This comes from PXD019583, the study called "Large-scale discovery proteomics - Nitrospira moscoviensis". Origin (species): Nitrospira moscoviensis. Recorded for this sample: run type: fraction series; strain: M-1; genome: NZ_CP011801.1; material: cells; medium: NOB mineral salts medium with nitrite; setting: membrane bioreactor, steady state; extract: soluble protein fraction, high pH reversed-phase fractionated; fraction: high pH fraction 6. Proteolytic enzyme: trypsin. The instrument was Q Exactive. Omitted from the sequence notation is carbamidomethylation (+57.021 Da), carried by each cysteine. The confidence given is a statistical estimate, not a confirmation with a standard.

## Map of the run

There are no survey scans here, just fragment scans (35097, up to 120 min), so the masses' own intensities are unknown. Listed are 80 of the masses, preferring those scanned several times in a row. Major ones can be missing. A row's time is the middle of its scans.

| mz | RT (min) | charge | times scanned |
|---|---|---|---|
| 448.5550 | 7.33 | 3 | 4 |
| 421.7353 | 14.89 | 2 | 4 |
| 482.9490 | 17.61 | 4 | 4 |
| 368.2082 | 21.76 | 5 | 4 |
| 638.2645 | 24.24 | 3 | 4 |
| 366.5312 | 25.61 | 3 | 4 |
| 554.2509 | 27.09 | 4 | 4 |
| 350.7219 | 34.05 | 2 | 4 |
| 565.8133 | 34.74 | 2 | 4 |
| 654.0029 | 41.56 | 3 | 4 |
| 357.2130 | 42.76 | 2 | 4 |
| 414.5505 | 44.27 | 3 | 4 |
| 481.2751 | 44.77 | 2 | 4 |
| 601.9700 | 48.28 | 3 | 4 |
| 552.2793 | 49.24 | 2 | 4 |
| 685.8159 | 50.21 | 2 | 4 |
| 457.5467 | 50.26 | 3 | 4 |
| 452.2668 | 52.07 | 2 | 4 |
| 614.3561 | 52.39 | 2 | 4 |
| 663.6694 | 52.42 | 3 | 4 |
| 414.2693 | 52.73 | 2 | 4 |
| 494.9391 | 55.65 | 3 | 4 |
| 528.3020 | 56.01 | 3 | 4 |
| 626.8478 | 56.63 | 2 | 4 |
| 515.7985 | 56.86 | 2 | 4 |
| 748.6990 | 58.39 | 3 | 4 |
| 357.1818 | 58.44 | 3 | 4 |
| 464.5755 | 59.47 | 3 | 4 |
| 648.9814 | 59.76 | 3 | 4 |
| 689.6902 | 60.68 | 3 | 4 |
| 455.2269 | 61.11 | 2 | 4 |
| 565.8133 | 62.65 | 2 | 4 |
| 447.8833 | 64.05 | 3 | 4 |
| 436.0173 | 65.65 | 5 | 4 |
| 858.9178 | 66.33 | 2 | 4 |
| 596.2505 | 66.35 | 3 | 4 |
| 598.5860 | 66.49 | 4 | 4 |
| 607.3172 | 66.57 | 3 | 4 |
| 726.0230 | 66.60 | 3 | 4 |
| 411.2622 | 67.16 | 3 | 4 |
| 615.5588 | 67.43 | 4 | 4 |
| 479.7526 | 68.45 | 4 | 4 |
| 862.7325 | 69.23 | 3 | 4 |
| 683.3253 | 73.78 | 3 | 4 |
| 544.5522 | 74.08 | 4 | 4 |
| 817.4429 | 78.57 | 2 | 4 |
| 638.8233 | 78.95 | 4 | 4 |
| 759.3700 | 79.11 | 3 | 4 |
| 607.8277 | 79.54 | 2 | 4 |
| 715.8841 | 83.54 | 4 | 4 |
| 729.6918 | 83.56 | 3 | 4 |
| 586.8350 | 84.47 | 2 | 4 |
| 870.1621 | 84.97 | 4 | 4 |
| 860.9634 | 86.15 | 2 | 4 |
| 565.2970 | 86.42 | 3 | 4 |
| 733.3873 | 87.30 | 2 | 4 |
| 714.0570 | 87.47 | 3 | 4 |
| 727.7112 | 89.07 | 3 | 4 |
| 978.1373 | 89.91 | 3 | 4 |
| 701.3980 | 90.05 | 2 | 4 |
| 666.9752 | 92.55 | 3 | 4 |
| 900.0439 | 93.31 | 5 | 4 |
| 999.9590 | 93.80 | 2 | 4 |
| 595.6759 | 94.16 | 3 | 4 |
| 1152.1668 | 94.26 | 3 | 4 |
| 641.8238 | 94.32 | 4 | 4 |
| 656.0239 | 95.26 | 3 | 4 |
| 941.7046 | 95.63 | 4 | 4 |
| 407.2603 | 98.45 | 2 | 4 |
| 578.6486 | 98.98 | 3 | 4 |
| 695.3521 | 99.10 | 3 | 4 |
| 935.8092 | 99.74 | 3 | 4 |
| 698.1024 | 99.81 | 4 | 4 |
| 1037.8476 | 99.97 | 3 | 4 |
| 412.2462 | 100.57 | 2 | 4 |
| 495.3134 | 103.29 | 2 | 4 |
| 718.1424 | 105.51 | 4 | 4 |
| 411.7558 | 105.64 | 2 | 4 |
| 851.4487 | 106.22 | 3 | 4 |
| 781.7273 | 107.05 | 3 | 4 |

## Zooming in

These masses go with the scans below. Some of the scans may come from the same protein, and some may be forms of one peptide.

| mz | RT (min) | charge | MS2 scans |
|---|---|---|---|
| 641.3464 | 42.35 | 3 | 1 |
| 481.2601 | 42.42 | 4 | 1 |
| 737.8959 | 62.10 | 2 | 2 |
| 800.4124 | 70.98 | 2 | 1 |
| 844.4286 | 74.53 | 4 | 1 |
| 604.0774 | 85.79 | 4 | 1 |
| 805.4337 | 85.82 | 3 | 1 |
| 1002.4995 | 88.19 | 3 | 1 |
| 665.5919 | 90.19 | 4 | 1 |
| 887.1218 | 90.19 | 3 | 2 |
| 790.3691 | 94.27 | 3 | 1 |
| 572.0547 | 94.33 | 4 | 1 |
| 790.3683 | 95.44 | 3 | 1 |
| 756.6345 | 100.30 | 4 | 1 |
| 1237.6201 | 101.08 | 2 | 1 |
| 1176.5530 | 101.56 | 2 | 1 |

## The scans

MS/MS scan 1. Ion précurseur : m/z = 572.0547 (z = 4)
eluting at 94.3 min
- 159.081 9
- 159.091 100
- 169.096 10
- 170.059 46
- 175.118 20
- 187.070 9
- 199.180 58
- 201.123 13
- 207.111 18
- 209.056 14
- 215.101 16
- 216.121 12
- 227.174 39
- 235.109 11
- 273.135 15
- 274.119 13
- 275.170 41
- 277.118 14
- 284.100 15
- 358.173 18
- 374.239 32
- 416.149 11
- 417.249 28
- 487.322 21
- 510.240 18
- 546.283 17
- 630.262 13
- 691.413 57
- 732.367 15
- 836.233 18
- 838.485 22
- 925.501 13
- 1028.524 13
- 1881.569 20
Assignment: LLADSGLKLEVADDLWEAAQK
Confidence: strong
Other candidates: nothing close
Protein: Succinate--CoA ligase [ADP-forming] subunit beta (sucC, A0A0K2G945)
What each peak is: 275.170 is y2 | 417.249 is y4 | 546.283 is y5 | 732.367 is y6 | 227.174 is b2 | 358.173 is y6-NH3(2+) | 199.180 is a2 | 159.091 is Imm-W
Probably mixed in: VDDWNASSFGFLVGAK [z=3] - 215.101 is b2 | 374.239 is y4 | 487.322 is y5 | 691.413 is y7 | 838.485 is y8

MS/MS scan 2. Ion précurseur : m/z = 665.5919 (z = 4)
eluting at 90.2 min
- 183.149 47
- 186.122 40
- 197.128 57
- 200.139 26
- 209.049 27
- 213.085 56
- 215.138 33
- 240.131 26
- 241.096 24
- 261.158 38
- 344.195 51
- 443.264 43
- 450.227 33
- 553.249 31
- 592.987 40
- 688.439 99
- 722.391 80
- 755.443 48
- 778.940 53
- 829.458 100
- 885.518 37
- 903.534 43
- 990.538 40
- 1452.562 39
Assignment: GKEITSPDAATAWADELNTPVFVVK
Confidence: weak
Other candidates: nothing close
Protein: Succinate--CoA ligase [ADP-forming] subunit beta (sucC, A0A0K2G945), if the peptide is right
What each peak is: 688.439 is y6 | 903.534 is y8 | 186.122 is b2 | 450.227 is b9(2+) | 885.518 is y8-H2O | 443.264 is y8-H2O(2+) | 344.195 is internal PVF

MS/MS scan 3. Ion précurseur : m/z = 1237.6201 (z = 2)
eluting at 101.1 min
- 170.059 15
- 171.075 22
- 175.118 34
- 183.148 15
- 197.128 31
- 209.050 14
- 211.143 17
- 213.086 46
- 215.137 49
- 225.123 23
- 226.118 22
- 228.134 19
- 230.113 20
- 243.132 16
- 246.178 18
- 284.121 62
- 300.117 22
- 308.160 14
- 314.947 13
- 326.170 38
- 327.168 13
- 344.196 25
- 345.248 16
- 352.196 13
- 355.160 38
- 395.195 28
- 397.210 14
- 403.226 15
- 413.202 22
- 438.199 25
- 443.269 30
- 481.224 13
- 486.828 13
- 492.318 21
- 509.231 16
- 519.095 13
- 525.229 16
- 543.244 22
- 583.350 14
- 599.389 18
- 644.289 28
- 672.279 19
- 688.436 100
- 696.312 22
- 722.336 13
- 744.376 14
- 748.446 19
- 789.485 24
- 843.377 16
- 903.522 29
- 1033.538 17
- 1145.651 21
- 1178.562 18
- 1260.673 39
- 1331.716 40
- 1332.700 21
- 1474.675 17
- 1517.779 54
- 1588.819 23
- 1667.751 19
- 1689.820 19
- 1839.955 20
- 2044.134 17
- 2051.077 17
Assignment: EITSPDAATAWADELNTPVFVVK
Confidence: very strong
Other candidates: nothing close
Protein: Succinate--CoA ligase [ADP-forming] subunit beta (sucC, A0A0K2G945)
What each peak is: 246.178 is y2 | 345.248 is y3 | 492.318 is y4 | 688.436 is y6 | 789.485 is y7 | 903.522 is y8 | 1145.651 is y10 | 1260.673 is y11 | 1331.716 is y12 | 1517.779 is y13 | 1588.819 is y14 | 243.132 is b2 | 225.123 is b2-H2O | 326.170 is b3-H2O | 413.202 is b4-H2O | 696.312 is b7-H2O | 1667.751 is b16-H2O | 215.137 is a2 | 284.121 is internal PDA | 300.117 is internal SPD | 344.196 is internal PVF | 355.160 is internal PDAA

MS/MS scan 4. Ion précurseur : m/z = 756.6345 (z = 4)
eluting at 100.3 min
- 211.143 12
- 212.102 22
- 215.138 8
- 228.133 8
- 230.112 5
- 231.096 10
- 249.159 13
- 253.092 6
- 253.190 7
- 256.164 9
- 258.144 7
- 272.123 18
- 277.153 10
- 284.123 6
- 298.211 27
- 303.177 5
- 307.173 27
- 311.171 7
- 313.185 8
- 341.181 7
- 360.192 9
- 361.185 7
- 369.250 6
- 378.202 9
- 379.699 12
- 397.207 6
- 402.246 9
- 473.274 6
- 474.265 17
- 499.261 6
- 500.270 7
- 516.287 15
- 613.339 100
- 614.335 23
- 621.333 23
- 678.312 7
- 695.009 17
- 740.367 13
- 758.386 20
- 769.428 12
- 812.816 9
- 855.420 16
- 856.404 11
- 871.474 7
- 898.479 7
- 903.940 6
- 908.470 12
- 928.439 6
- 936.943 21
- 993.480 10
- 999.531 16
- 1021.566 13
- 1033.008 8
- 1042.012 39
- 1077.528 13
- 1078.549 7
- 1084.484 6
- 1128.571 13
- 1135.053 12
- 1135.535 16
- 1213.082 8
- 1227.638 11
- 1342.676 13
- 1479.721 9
Assignment: LALAQTGVDAPLYTEHDVEGALHFLADR isolated at M+1
Confidence: very strong
Other candidates: nothing close
Protein: DNA-binding response regulator, CheY like (NITMOv2_1478, A0A0K2GAE5)
What each peak is: 361.185 is y3 | 474.265 is y4 | 621.333 is y5 | 311.171 is y5(2+) | 758.386 is y6 | 379.699 is y6(2+) | 871.474 is y7 | 999.531 is y9 | 500.270 is y9(2+) | 1128.571 is y10 | 1227.638 is y11 | 614.335 is y11(2+) | 1342.676 is y12 | 1479.721 is y13 | 740.367 is y13(2+) | 855.420 is y15(2+) | 936.943 is y16(2+) | 993.480 is y17(2+) | 1042.012 is y18(2+) | 695.009 is y18(3+) | 1077.528 is y19(2+) | 1135.053 is y20(2+) | 1213.082 is y22(2+) | 298.211 is b3 | 369.250 is b4 | 928.439 is y16-NH3(2+) | 1033.008 is y18-H2O(2+) | 211.143 is internal PL | 212.102 is internal QT-H2O | 230.112 is internal QT | 231.096 is internal TE | 249.159 is internal LY-CO | 253.092 is internal HD | 256.164 is internal ALA | 258.144 is internal TGV | 272.123 is internal GVD | 277.153 is internal LY | 284.123 is internal DAP | 313.185 is internal LAQ | 360.192 is internal LYT-H2O | 378.202 is internal LYT | 397.207 is internal DAPL

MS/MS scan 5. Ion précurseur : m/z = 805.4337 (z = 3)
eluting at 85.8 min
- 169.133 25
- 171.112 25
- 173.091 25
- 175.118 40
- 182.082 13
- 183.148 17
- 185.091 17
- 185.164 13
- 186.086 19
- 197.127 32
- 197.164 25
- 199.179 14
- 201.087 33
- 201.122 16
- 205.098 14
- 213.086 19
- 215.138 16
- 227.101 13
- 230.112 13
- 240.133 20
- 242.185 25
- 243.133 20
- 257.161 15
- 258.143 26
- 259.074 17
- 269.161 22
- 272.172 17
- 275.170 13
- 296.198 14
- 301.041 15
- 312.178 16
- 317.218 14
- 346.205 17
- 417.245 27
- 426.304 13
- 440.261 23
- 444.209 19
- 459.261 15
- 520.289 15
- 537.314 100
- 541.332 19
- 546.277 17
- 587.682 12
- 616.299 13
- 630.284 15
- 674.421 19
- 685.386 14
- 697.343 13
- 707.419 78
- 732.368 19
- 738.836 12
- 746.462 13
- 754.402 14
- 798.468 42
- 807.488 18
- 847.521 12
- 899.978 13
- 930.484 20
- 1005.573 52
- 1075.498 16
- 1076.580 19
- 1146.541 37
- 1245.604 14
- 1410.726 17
Assignment: KLLADSGLKLEVADDLWEAAQK isolated at M+1
Confidence: very strong
Other candidates: nothing close
Protein: Succinate--CoA ligase [ADP-forming] subunit beta (sucC, A0A0K2G945)
What each peak is: 275.170 is y2 | 346.205 is y3 | 417.245 is y4 | 732.368 is y6 | 1075.498 is y9 | 1146.541 is y10 | 1245.604 is y11 | 242.185 is b2 | 426.304 is b4 | 541.332 is b5 | 685.386 is b7 | 798.468 is b8 | 257.161 is y2-H2O | 258.143 is y2-NH3 | 169.133 is b3-H2O(2+)

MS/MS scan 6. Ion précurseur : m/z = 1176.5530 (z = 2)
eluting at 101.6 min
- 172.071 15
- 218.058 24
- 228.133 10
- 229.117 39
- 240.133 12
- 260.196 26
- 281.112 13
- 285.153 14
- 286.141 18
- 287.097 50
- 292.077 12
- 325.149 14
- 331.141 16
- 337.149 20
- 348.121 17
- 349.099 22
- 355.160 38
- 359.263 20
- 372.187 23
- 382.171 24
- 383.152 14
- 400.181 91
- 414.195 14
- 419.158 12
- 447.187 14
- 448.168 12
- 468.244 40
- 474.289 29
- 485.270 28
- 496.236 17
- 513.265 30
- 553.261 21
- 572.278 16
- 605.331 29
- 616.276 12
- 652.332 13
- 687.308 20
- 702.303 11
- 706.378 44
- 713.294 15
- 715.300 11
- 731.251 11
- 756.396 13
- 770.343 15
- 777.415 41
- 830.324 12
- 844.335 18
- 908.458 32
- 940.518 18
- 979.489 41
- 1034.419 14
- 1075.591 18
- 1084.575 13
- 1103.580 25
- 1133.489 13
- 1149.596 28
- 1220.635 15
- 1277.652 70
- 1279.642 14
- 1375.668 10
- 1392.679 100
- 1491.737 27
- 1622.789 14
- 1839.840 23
Assignment: LDGNIGCMVN(deam)GAGLAMATMDVIK
Confidence: very strong
Other candidates: nothing close
Protein: Succinate--CoA ligase [ADP-forming] subunit beta (sucC, A0A0K2G945)
What each peak is: 260.196 is y2 | 359.263 is y3 | 474.289 is y4 | 605.331 is y5 | 706.378 is y6 | 777.415 is y7 | 908.458 is y8 | 979.489 is y9 | 1149.596 is y11 | 1220.635 is y12 | 1277.652 is y13 | 1392.679 is y14 | 1491.737 is y15 | 1622.789 is y16 | 1839.840 is y18 | 229.117 is b2 | 286.141 is b3 | 400.181 is b4 | 513.265 is b5 | 382.171 is b4-H2O | 383.152 is b4-NH3 | 496.236 is b5-NH3 | 553.261 is b6-NH3 | 713.294 is b7-NH3 | 844.335 is b8-NH3 | 372.187 is a4 | 485.270 is a5 | 172.071 is internal GN | 218.058 is internal GC | 228.133 is internal NI | 285.153 is internal GNI | 287.097 is internal DGN | 292.077 is internal CM | 331.141 is internal IGC | 348.121 is internal TMD | 349.099 is internal GCM | 419.158 is internal ATMD | 447.187 is internal TMDV | 448.168 is internal GCMV

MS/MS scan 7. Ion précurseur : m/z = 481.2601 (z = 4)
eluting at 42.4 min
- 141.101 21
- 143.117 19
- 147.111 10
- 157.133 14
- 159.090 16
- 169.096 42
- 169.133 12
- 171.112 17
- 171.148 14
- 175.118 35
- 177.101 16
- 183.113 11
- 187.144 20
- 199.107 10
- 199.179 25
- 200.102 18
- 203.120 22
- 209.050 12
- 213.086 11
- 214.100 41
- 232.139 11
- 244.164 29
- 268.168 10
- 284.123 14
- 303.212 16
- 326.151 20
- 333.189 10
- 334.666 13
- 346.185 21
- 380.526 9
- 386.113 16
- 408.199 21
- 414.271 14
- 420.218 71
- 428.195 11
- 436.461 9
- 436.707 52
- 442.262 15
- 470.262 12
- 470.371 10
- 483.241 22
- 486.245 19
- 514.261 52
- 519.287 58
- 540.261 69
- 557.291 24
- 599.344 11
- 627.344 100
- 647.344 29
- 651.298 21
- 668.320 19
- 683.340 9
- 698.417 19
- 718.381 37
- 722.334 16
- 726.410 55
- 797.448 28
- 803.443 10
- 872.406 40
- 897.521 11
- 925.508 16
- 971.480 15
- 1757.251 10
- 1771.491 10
Assignment: IIKEAIDPAVGFQGHNGR
Confidence: very strong
Other candidates: nothing close
Protein: Succinate--CoA ligase [ADP-forming] subunit beta (sucC, A0A0K2G945)
What each peak is: 175.118 is y1 | 232.139 is y2 | 346.185 is y3 | 483.241 is y4 | 540.261 is y5 | 668.320 is y6 | 334.666 is y6(2+) | 408.199 is y7(2+) | 872.406 is y8 | 436.707 is y8(2+) | 971.480 is y9 | 486.245 is y9(2+) | 380.526 is y11(3+) | 651.298 is y6-NH3 | 326.151 is y6-NH3(2+) | 428.195 is y8-NH3(2+) | 169.133 is b3-H2O(2+) | 199.179 is a2 | 284.123 is internal DPA | 442.262 is internal IKEA
Probably mixed in: RVEELVAQVSGTR [z=3] - 333.189 is y3 | 420.218 is y4 | 514.261 is b4 | 519.287 is y5 | 627.344 is b5 | 647.344 is y6 | 718.381 is y7 | 726.410 is b6 | 797.448 is b7 | 925.508 is b8

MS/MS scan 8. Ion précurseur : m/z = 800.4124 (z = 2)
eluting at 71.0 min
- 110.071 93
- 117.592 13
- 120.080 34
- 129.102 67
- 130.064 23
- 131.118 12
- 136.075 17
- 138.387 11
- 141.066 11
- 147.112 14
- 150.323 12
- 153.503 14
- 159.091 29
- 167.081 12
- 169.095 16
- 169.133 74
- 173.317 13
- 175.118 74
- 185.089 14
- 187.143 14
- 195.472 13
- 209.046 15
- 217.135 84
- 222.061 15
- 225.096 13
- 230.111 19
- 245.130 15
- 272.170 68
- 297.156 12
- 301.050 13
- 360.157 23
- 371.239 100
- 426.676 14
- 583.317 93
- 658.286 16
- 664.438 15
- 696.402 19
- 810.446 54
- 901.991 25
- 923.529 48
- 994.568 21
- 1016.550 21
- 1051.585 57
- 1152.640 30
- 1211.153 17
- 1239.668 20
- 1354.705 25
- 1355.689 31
Assignment: IMDSTGALNLPDVPR isolated at M+1
Confidence: very strong
Other candidates: nothing close
Protein: Dihydrolipoyl dehydrogenase (lpd, A0A0K2GHL2)
What each peak is: 175.118 is y1 | 272.170 is y2 | 371.239 is y3 | 583.317 is y5 | 696.402 is y6 | 810.446 is y7 | 923.529 is y8 | 994.568 is y9 | 1051.585 is y10 | 1152.640 is y11 | 1239.668 is y12 | 1354.705 is y13 | 245.130 is b2 | 360.157 is b3 | 658.286 is b7-H2O | 217.135 is a2 | 230.111 is internal TGA

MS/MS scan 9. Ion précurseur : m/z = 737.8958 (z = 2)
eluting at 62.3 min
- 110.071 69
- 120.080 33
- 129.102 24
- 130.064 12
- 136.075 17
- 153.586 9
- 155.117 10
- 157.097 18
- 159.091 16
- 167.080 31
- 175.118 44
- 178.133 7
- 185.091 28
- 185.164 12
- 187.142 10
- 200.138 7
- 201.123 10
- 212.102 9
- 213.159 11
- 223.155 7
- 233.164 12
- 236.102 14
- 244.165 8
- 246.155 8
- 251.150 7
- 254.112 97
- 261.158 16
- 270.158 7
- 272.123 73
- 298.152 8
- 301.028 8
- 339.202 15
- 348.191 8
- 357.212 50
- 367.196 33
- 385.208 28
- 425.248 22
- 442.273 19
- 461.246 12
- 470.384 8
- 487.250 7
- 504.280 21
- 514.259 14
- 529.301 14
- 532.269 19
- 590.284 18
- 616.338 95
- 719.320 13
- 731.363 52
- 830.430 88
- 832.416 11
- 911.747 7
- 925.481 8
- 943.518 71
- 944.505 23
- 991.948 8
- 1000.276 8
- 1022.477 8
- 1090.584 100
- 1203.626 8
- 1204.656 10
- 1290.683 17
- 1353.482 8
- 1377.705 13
Assignment: PSSIFIVDSSPAVR
Confidence: very strong
Other candidates: nothing close
Protein: Putative Response regulator, CheY like (Modular protein) (NITMOv2_2469, A0A0K2GE55)
What each peak is: 175.118 is y1 | 442.273 is y4 | 529.301 is y5 | 616.338 is y6 | 731.363 is y7 | 830.430 is y8 | 943.518 is y9 | 1090.584 is y10 | 1290.683 is y12 | 1377.705 is y13 | 185.091 is b2 | 272.123 is b3 | 385.208 is b4 | 532.269 is b5 | 425.248 is y4-NH3 | 167.080 is b2-H2O | 254.112 is b3-H2O | 367.196 is b4-H2O | 514.259 is b5-H2O | 157.097 is a2 | 357.212 is a4 | 504.280 is a5 | 185.164 is internal IV-CO | 201.123 is internal SI | 213.159 is internal IV | 233.164 is internal IF-CO | 261.158 is internal IF | 348.191 is internal SIF | 120.080 is Imm-F

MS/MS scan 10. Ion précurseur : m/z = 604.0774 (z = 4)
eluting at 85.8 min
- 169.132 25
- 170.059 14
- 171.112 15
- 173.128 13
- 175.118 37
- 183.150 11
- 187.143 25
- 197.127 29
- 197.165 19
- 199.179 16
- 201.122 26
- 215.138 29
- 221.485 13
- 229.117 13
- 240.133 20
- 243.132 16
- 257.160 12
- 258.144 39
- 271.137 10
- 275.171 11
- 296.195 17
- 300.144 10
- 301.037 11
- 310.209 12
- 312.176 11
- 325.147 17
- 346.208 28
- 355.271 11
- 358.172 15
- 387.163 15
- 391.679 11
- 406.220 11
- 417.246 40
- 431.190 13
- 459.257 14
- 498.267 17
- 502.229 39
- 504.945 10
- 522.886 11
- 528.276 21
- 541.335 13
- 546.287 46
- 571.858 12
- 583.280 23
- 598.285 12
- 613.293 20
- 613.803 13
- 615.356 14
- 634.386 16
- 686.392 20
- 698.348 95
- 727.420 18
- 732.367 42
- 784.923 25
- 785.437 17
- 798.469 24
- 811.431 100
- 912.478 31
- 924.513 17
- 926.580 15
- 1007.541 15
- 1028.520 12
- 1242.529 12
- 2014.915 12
Compared with scan 1, the neutral mass is about 128.09 Da heavier. Shared peaks include scan 1's y2, y4, y5 and y6. Shifted by that mass: that scan's b2 to 355.271 (b3 here).
Assignment: KLLADSGLKLEVADDLWEAAQK
Confidence: very strong
Other candidates: nothing close
Protein: Succinate--CoA ligase [ADP-forming] subunit beta (sucC, A0A0K2G945)
What each peak is: 275.171 is y2 | 346.208 is y3 | 417.246 is y4 | 546.287 is y5 | 732.367 is y6 | 355.271 is b3 | 541.335 is b5 | 798.469 is b8 | 634.386 is b12(2+) | 727.420 is b14(2+) | 784.923 is b15(2+) | 257.160 is y2-H2O | 258.144 is y2-NH3 | 528.276 is y5-H2O | 358.172 is y6-NH3(2+) | 169.132 is b3-H2O(2+) | 387.163 is internal WEA

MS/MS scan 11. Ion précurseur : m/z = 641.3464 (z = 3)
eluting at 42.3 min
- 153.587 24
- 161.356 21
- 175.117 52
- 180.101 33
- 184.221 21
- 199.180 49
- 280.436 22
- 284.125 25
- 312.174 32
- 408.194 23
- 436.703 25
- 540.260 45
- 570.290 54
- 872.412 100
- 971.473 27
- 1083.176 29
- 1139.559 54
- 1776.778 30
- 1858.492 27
Same neutral mass as scan 7, in a different charge state and at about the same time. Shared peaks include that scan's y1, y5, y7(2+), y8, y8(2+) and y9.
Assignment: IIKEAIDPAVGFQGHNGR
Confidence: strong
Other candidates: nothing close
Protein: Succinate--CoA ligase [ADP-forming] subunit beta (sucC, A0A0K2G945)
What each peak is: 175.117 is y1 | 540.260 is y5 | 408.194 is y7(2+) | 872.412 is y8 | 436.703 is y8(2+) | 971.473 is y9 | 1139.559 is y11 | 570.290 is y11(2+) | 199.180 is a2

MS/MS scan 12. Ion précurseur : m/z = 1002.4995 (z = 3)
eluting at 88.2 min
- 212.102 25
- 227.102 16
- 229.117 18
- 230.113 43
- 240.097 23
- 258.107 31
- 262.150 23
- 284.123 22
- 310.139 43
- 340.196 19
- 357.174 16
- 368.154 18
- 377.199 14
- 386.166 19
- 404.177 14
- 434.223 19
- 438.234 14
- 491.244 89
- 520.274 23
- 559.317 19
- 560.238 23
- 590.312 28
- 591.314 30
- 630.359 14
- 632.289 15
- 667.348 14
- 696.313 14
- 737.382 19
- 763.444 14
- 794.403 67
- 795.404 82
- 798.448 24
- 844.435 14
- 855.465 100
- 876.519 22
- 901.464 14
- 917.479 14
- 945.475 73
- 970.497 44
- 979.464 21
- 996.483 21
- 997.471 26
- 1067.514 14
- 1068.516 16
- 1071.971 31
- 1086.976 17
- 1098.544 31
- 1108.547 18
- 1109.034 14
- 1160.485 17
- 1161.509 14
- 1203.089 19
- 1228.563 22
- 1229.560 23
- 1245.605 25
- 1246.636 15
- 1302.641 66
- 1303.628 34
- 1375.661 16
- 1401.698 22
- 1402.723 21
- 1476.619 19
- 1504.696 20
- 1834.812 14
Assignment: RMVEQISTPEGFEVVGFQDGPAALEAAR isolated at M+1
Confidence: strong
Other candidates: nothing close
Protein: Putative Response regulator, CheY like (Modular protein) (NITMOv2_2469, A0A0K2GE55)
What each peak is: 559.317 is y5 | 630.359 is y6 | 798.448 is y8 | 855.465 is y9 | 970.497 is y10 | 1098.544 is y11 | 1245.605 is y12 | 1302.641 is y13 | 1401.698 is y14 | 844.435 is b7 | 945.475 is b8 | 1375.661 is b12 | 1504.696 is b13 | 917.479 is a8 | 996.483 is parent-NH3(3+) | 284.123 is internal PEG | 357.174 is internal VEQ

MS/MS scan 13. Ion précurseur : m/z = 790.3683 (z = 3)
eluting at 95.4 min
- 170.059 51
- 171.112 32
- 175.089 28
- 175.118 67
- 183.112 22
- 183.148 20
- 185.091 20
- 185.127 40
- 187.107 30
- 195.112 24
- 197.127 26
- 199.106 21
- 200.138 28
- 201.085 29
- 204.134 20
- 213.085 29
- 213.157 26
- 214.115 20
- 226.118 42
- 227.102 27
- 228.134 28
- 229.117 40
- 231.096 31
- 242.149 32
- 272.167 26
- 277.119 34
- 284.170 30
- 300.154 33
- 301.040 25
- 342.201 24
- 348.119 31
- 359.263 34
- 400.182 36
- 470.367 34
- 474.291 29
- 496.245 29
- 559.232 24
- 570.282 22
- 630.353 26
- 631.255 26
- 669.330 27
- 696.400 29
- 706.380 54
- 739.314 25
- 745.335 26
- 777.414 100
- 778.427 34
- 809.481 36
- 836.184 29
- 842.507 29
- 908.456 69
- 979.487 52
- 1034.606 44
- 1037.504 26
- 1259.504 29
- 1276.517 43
Assignment: LDGNIGCM(ox)VN(deam)GAGLAMATMDVIK isolated at M+1
Confidence: strong
Other candidates: nothing close
Protein: Succinate--CoA ligase [ADP-forming] subunit beta (sucC, A0A0K2G945)
What each peak is: 359.263 is y3 | 474.291 is y4 | 706.380 is y6 | 777.414 is y7 | 908.456 is y8 | 979.487 is y9 | 229.117 is b2 | 400.182 is b4 | 570.282 is b6 | 1276.517 is b13 | 496.245 is b5-NH3 | 1259.504 is b13-NH3 | 242.149 is internal AGL | 348.119 is internal TMD

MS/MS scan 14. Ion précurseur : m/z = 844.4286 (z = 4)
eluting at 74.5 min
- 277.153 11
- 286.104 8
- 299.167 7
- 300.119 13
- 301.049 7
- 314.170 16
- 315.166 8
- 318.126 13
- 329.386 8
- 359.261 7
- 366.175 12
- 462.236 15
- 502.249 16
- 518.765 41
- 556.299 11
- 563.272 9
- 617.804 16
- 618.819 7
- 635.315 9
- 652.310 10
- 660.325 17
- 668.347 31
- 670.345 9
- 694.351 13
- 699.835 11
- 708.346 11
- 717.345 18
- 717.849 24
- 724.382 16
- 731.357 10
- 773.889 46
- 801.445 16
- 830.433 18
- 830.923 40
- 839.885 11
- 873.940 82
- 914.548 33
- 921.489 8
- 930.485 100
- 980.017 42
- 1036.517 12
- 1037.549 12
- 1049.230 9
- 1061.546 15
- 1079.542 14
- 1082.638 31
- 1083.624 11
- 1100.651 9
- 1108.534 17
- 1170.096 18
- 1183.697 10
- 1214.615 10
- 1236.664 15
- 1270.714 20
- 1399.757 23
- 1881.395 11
Assignment: EVHKLDNLSDTYVISLINPADRPDENHLR isolated at M+1
Confidence: moderate
Other candidates: EVHKLDN(deam)LSDTYVISLINPADRPDENHLR (very weak)
The extra dalton could be deamidation or an isotope peak.
Protein: Putative Response regulator, CheY like (Modular protein) (NITMOv2_2469, A0A0K2GE55)
What each peak is (top candidate): 668.347 is y5 | 1036.517 is y8 | 660.325 is y11(2+) | 717.345 is y12(2+) | 773.889 is y13(2+) | 830.433 is y14(2+) | 873.940 is y15(2+) | 930.485 is y16(2+) | 980.017 is y17(2+) | 1061.546 is y18(2+) | 366.175 is b3 | 518.765 is b9(2+) | 708.346 is b12(2+) | 921.489 is y16-H2O(2+) | 617.804 is b11-H2O(2+) | 699.835 is b12-NH3(2+) | 315.166 is internal NLS | 717.849 is y12(2+) 13C

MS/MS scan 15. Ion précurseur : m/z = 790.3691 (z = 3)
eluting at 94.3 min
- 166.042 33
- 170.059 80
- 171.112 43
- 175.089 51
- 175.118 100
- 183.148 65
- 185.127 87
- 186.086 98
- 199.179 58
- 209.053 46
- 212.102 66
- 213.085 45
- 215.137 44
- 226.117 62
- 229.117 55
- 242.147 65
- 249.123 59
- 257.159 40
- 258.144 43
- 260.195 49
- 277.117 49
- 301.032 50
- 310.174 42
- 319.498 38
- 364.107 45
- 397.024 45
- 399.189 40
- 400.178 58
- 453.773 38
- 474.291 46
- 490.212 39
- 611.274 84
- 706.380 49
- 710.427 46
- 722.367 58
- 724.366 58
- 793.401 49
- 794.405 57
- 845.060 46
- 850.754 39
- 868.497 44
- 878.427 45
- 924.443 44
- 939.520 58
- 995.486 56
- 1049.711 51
Assignment: LDGNIGCMVN(deam)GAGLAMATM(ox)DVIK isolated at M+1
Confidence: strong
Other candidates: nothing close
Protein: Succinate--CoA ligase [ADP-forming] subunit beta (sucC, A0A0K2G945)
What each peak is: 260.195 is y2 | 474.291 is y4 | 722.367 is y6 | 793.401 is y7 | 924.443 is y8 | 995.486 is y9 | 229.117 is b2 | 400.178 is b4 | 258.144 is a3 | 794.405 is y7 13C

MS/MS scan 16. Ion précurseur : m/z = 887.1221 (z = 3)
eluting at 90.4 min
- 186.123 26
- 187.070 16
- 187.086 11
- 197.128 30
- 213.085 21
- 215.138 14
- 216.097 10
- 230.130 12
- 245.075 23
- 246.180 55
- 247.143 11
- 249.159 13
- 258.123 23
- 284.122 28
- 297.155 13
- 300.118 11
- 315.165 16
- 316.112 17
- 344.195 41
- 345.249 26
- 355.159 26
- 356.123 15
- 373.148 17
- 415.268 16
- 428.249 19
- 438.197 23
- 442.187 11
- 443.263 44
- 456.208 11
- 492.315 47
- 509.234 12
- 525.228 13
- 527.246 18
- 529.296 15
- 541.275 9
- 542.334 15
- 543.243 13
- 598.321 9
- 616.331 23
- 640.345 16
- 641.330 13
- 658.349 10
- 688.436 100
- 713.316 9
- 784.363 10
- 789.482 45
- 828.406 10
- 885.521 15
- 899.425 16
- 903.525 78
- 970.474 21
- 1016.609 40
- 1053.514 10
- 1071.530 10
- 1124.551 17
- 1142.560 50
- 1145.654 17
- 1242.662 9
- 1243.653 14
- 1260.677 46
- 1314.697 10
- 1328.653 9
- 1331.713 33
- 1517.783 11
Against scan 3, the neutral mass is about 185.12 Da heavier. Recurring here: that scan's y4, y6, y7, y8, y10, y11, y12 and y13. Moved by the same mass: that scan's b2 to 428.249 (b4 here).
Assignment: GKEITSPDAATAWADELNTPVFVVK
Confidence: very strong
Other candidates: nothing close
Protein: Succinate--CoA ligase [ADP-forming] subunit beta (sucC, A0A0K2G945)
What each peak is: 246.180 is y2 | 345.249 is y3 | 492.315 is y4 | 688.436 is y6 | 789.482 is y7 | 903.525 is y8 | 1016.609 is y9 | 1145.654 is y10 | 1260.677 is y11 | 1331.713 is y12 | 1517.783 is y13 | 186.123 is b2 | 315.165 is b3 | 428.249 is b4 | 529.296 is b5 | 616.331 is b6 | 828.406 is b8 | 970.474 is b10 | 1071.530 is b11 | 1142.560 is b12 | 1328.653 is b13 | 885.521 is y8-H2O | 443.263 is y8-H2O(2+) | 1242.662 is y11-H2O | 1243.653 is y11-NH3 | 1314.697 is y12-NH3 | 297.155 is b3-H2O | 598.321 is b6-H2O | 1053.514 is b11-H2O | 1124.551 is b12-H2O | 187.070 is internal DA | 197.128 is internal PV | 213.085 is internal PD | 215.138 is internal IT | 216.097 is internal NT | 230.130 is internal AW-CO | 245.075 is internal DE | 247.143 is internal VF | 258.123 is internal AW | 284.122 is internal PDA | 300.118 is internal SPD | 316.112 is internal ADE | 344.195 is internal PVF | 355.159 is internal PDAA | 373.148 is internal WAD | 456.208 is internal PDAAT | 527.246 is internal PDAATA | 542.334 is internal PVFVV

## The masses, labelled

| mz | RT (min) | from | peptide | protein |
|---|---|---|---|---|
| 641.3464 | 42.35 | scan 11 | IIKEAIDPAVGFQGHNGR | sucC |
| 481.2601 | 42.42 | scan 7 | IIKEAIDPAVGFQGHNGR | sucC |
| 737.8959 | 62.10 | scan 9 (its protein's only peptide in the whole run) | PSSIFIVDSSPAVR | Putative Response regulator, CheY like (Modular protein) (A0A0K2GE55) (rests on one peptide) |
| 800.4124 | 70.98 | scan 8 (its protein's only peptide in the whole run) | IMDSTGALNLPDVPR isolated at M+1 | lpd (rests on one peptide) |
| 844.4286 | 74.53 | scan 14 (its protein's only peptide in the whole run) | EVHKLDNLSDTYVISLINPADRPDENHLR isolated at M+1 (uncertain) | Putative Response regulator, CheY like (Modular protein) (A0A0K2GE55) (rests on one peptide) |
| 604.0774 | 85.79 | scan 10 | KLLADSGLKLEVADDLWEAAQK | sucC |
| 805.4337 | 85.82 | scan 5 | KLLADSGLKLEVADDLWEAAQK isolated at M+1 | sucC |
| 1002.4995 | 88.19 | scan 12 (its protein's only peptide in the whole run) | RMVEQISTPEGFEVVGFQDGPAALEAAR isolated at M+1 | Putative Response regulator, CheY like (Modular protein) (A0A0K2GE55) (rests on one peptide) |
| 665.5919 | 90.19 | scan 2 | GKEITSPDAATAWADELNTPVFVVK (uncertain) | sucC, if the peptide is right |
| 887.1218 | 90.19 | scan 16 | GKEITSPDAATAWADELNTPVFVVK | sucC |
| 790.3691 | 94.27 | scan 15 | LDGNIGCMVN(deam)GAGLAMATM(ox)DVIK isolated at M+1 | sucC |
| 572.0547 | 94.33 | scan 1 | LLADSGLKLEVADDLWEAAQK | sucC |
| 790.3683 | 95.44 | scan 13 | LDGNIGCM(ox)VN(deam)GAGLAMATMDVIK isolated at M+1 | sucC |
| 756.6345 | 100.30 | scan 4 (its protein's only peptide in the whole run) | LALAQTGVDAPLYTEHDVEGALHFLADR isolated at M+1 | DNA-binding response regulator, CheY like (A0A0K2GAE5) (rests on one peptide) |
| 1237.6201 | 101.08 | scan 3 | EITSPDAATAWADELNTPVFVVK | sucC |
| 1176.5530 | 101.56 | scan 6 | LDGNIGCMVN(deam)GAGLAMATMDVIK | sucC |

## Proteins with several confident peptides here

- Scans 1, 3, 5, 6, 7, 10, 11, 13, 15 and 16: 6 peptides of Succinate--CoA ligase [ADP-forming] subunit beta (sucC, A0A0K2G945). These scans cover residues 22-46, 144-161, 258-280 and 362-383 of its 392 residues. Scan 2 may belong here too.
- Scans 9, 12 and 14: 3 peptides of Putative Response regulator, CheY like (Modular protein) (NITMOv2_2469, A0A0K2GE55). These scans cover residues 2-43 and 67-95 of its 382 residues.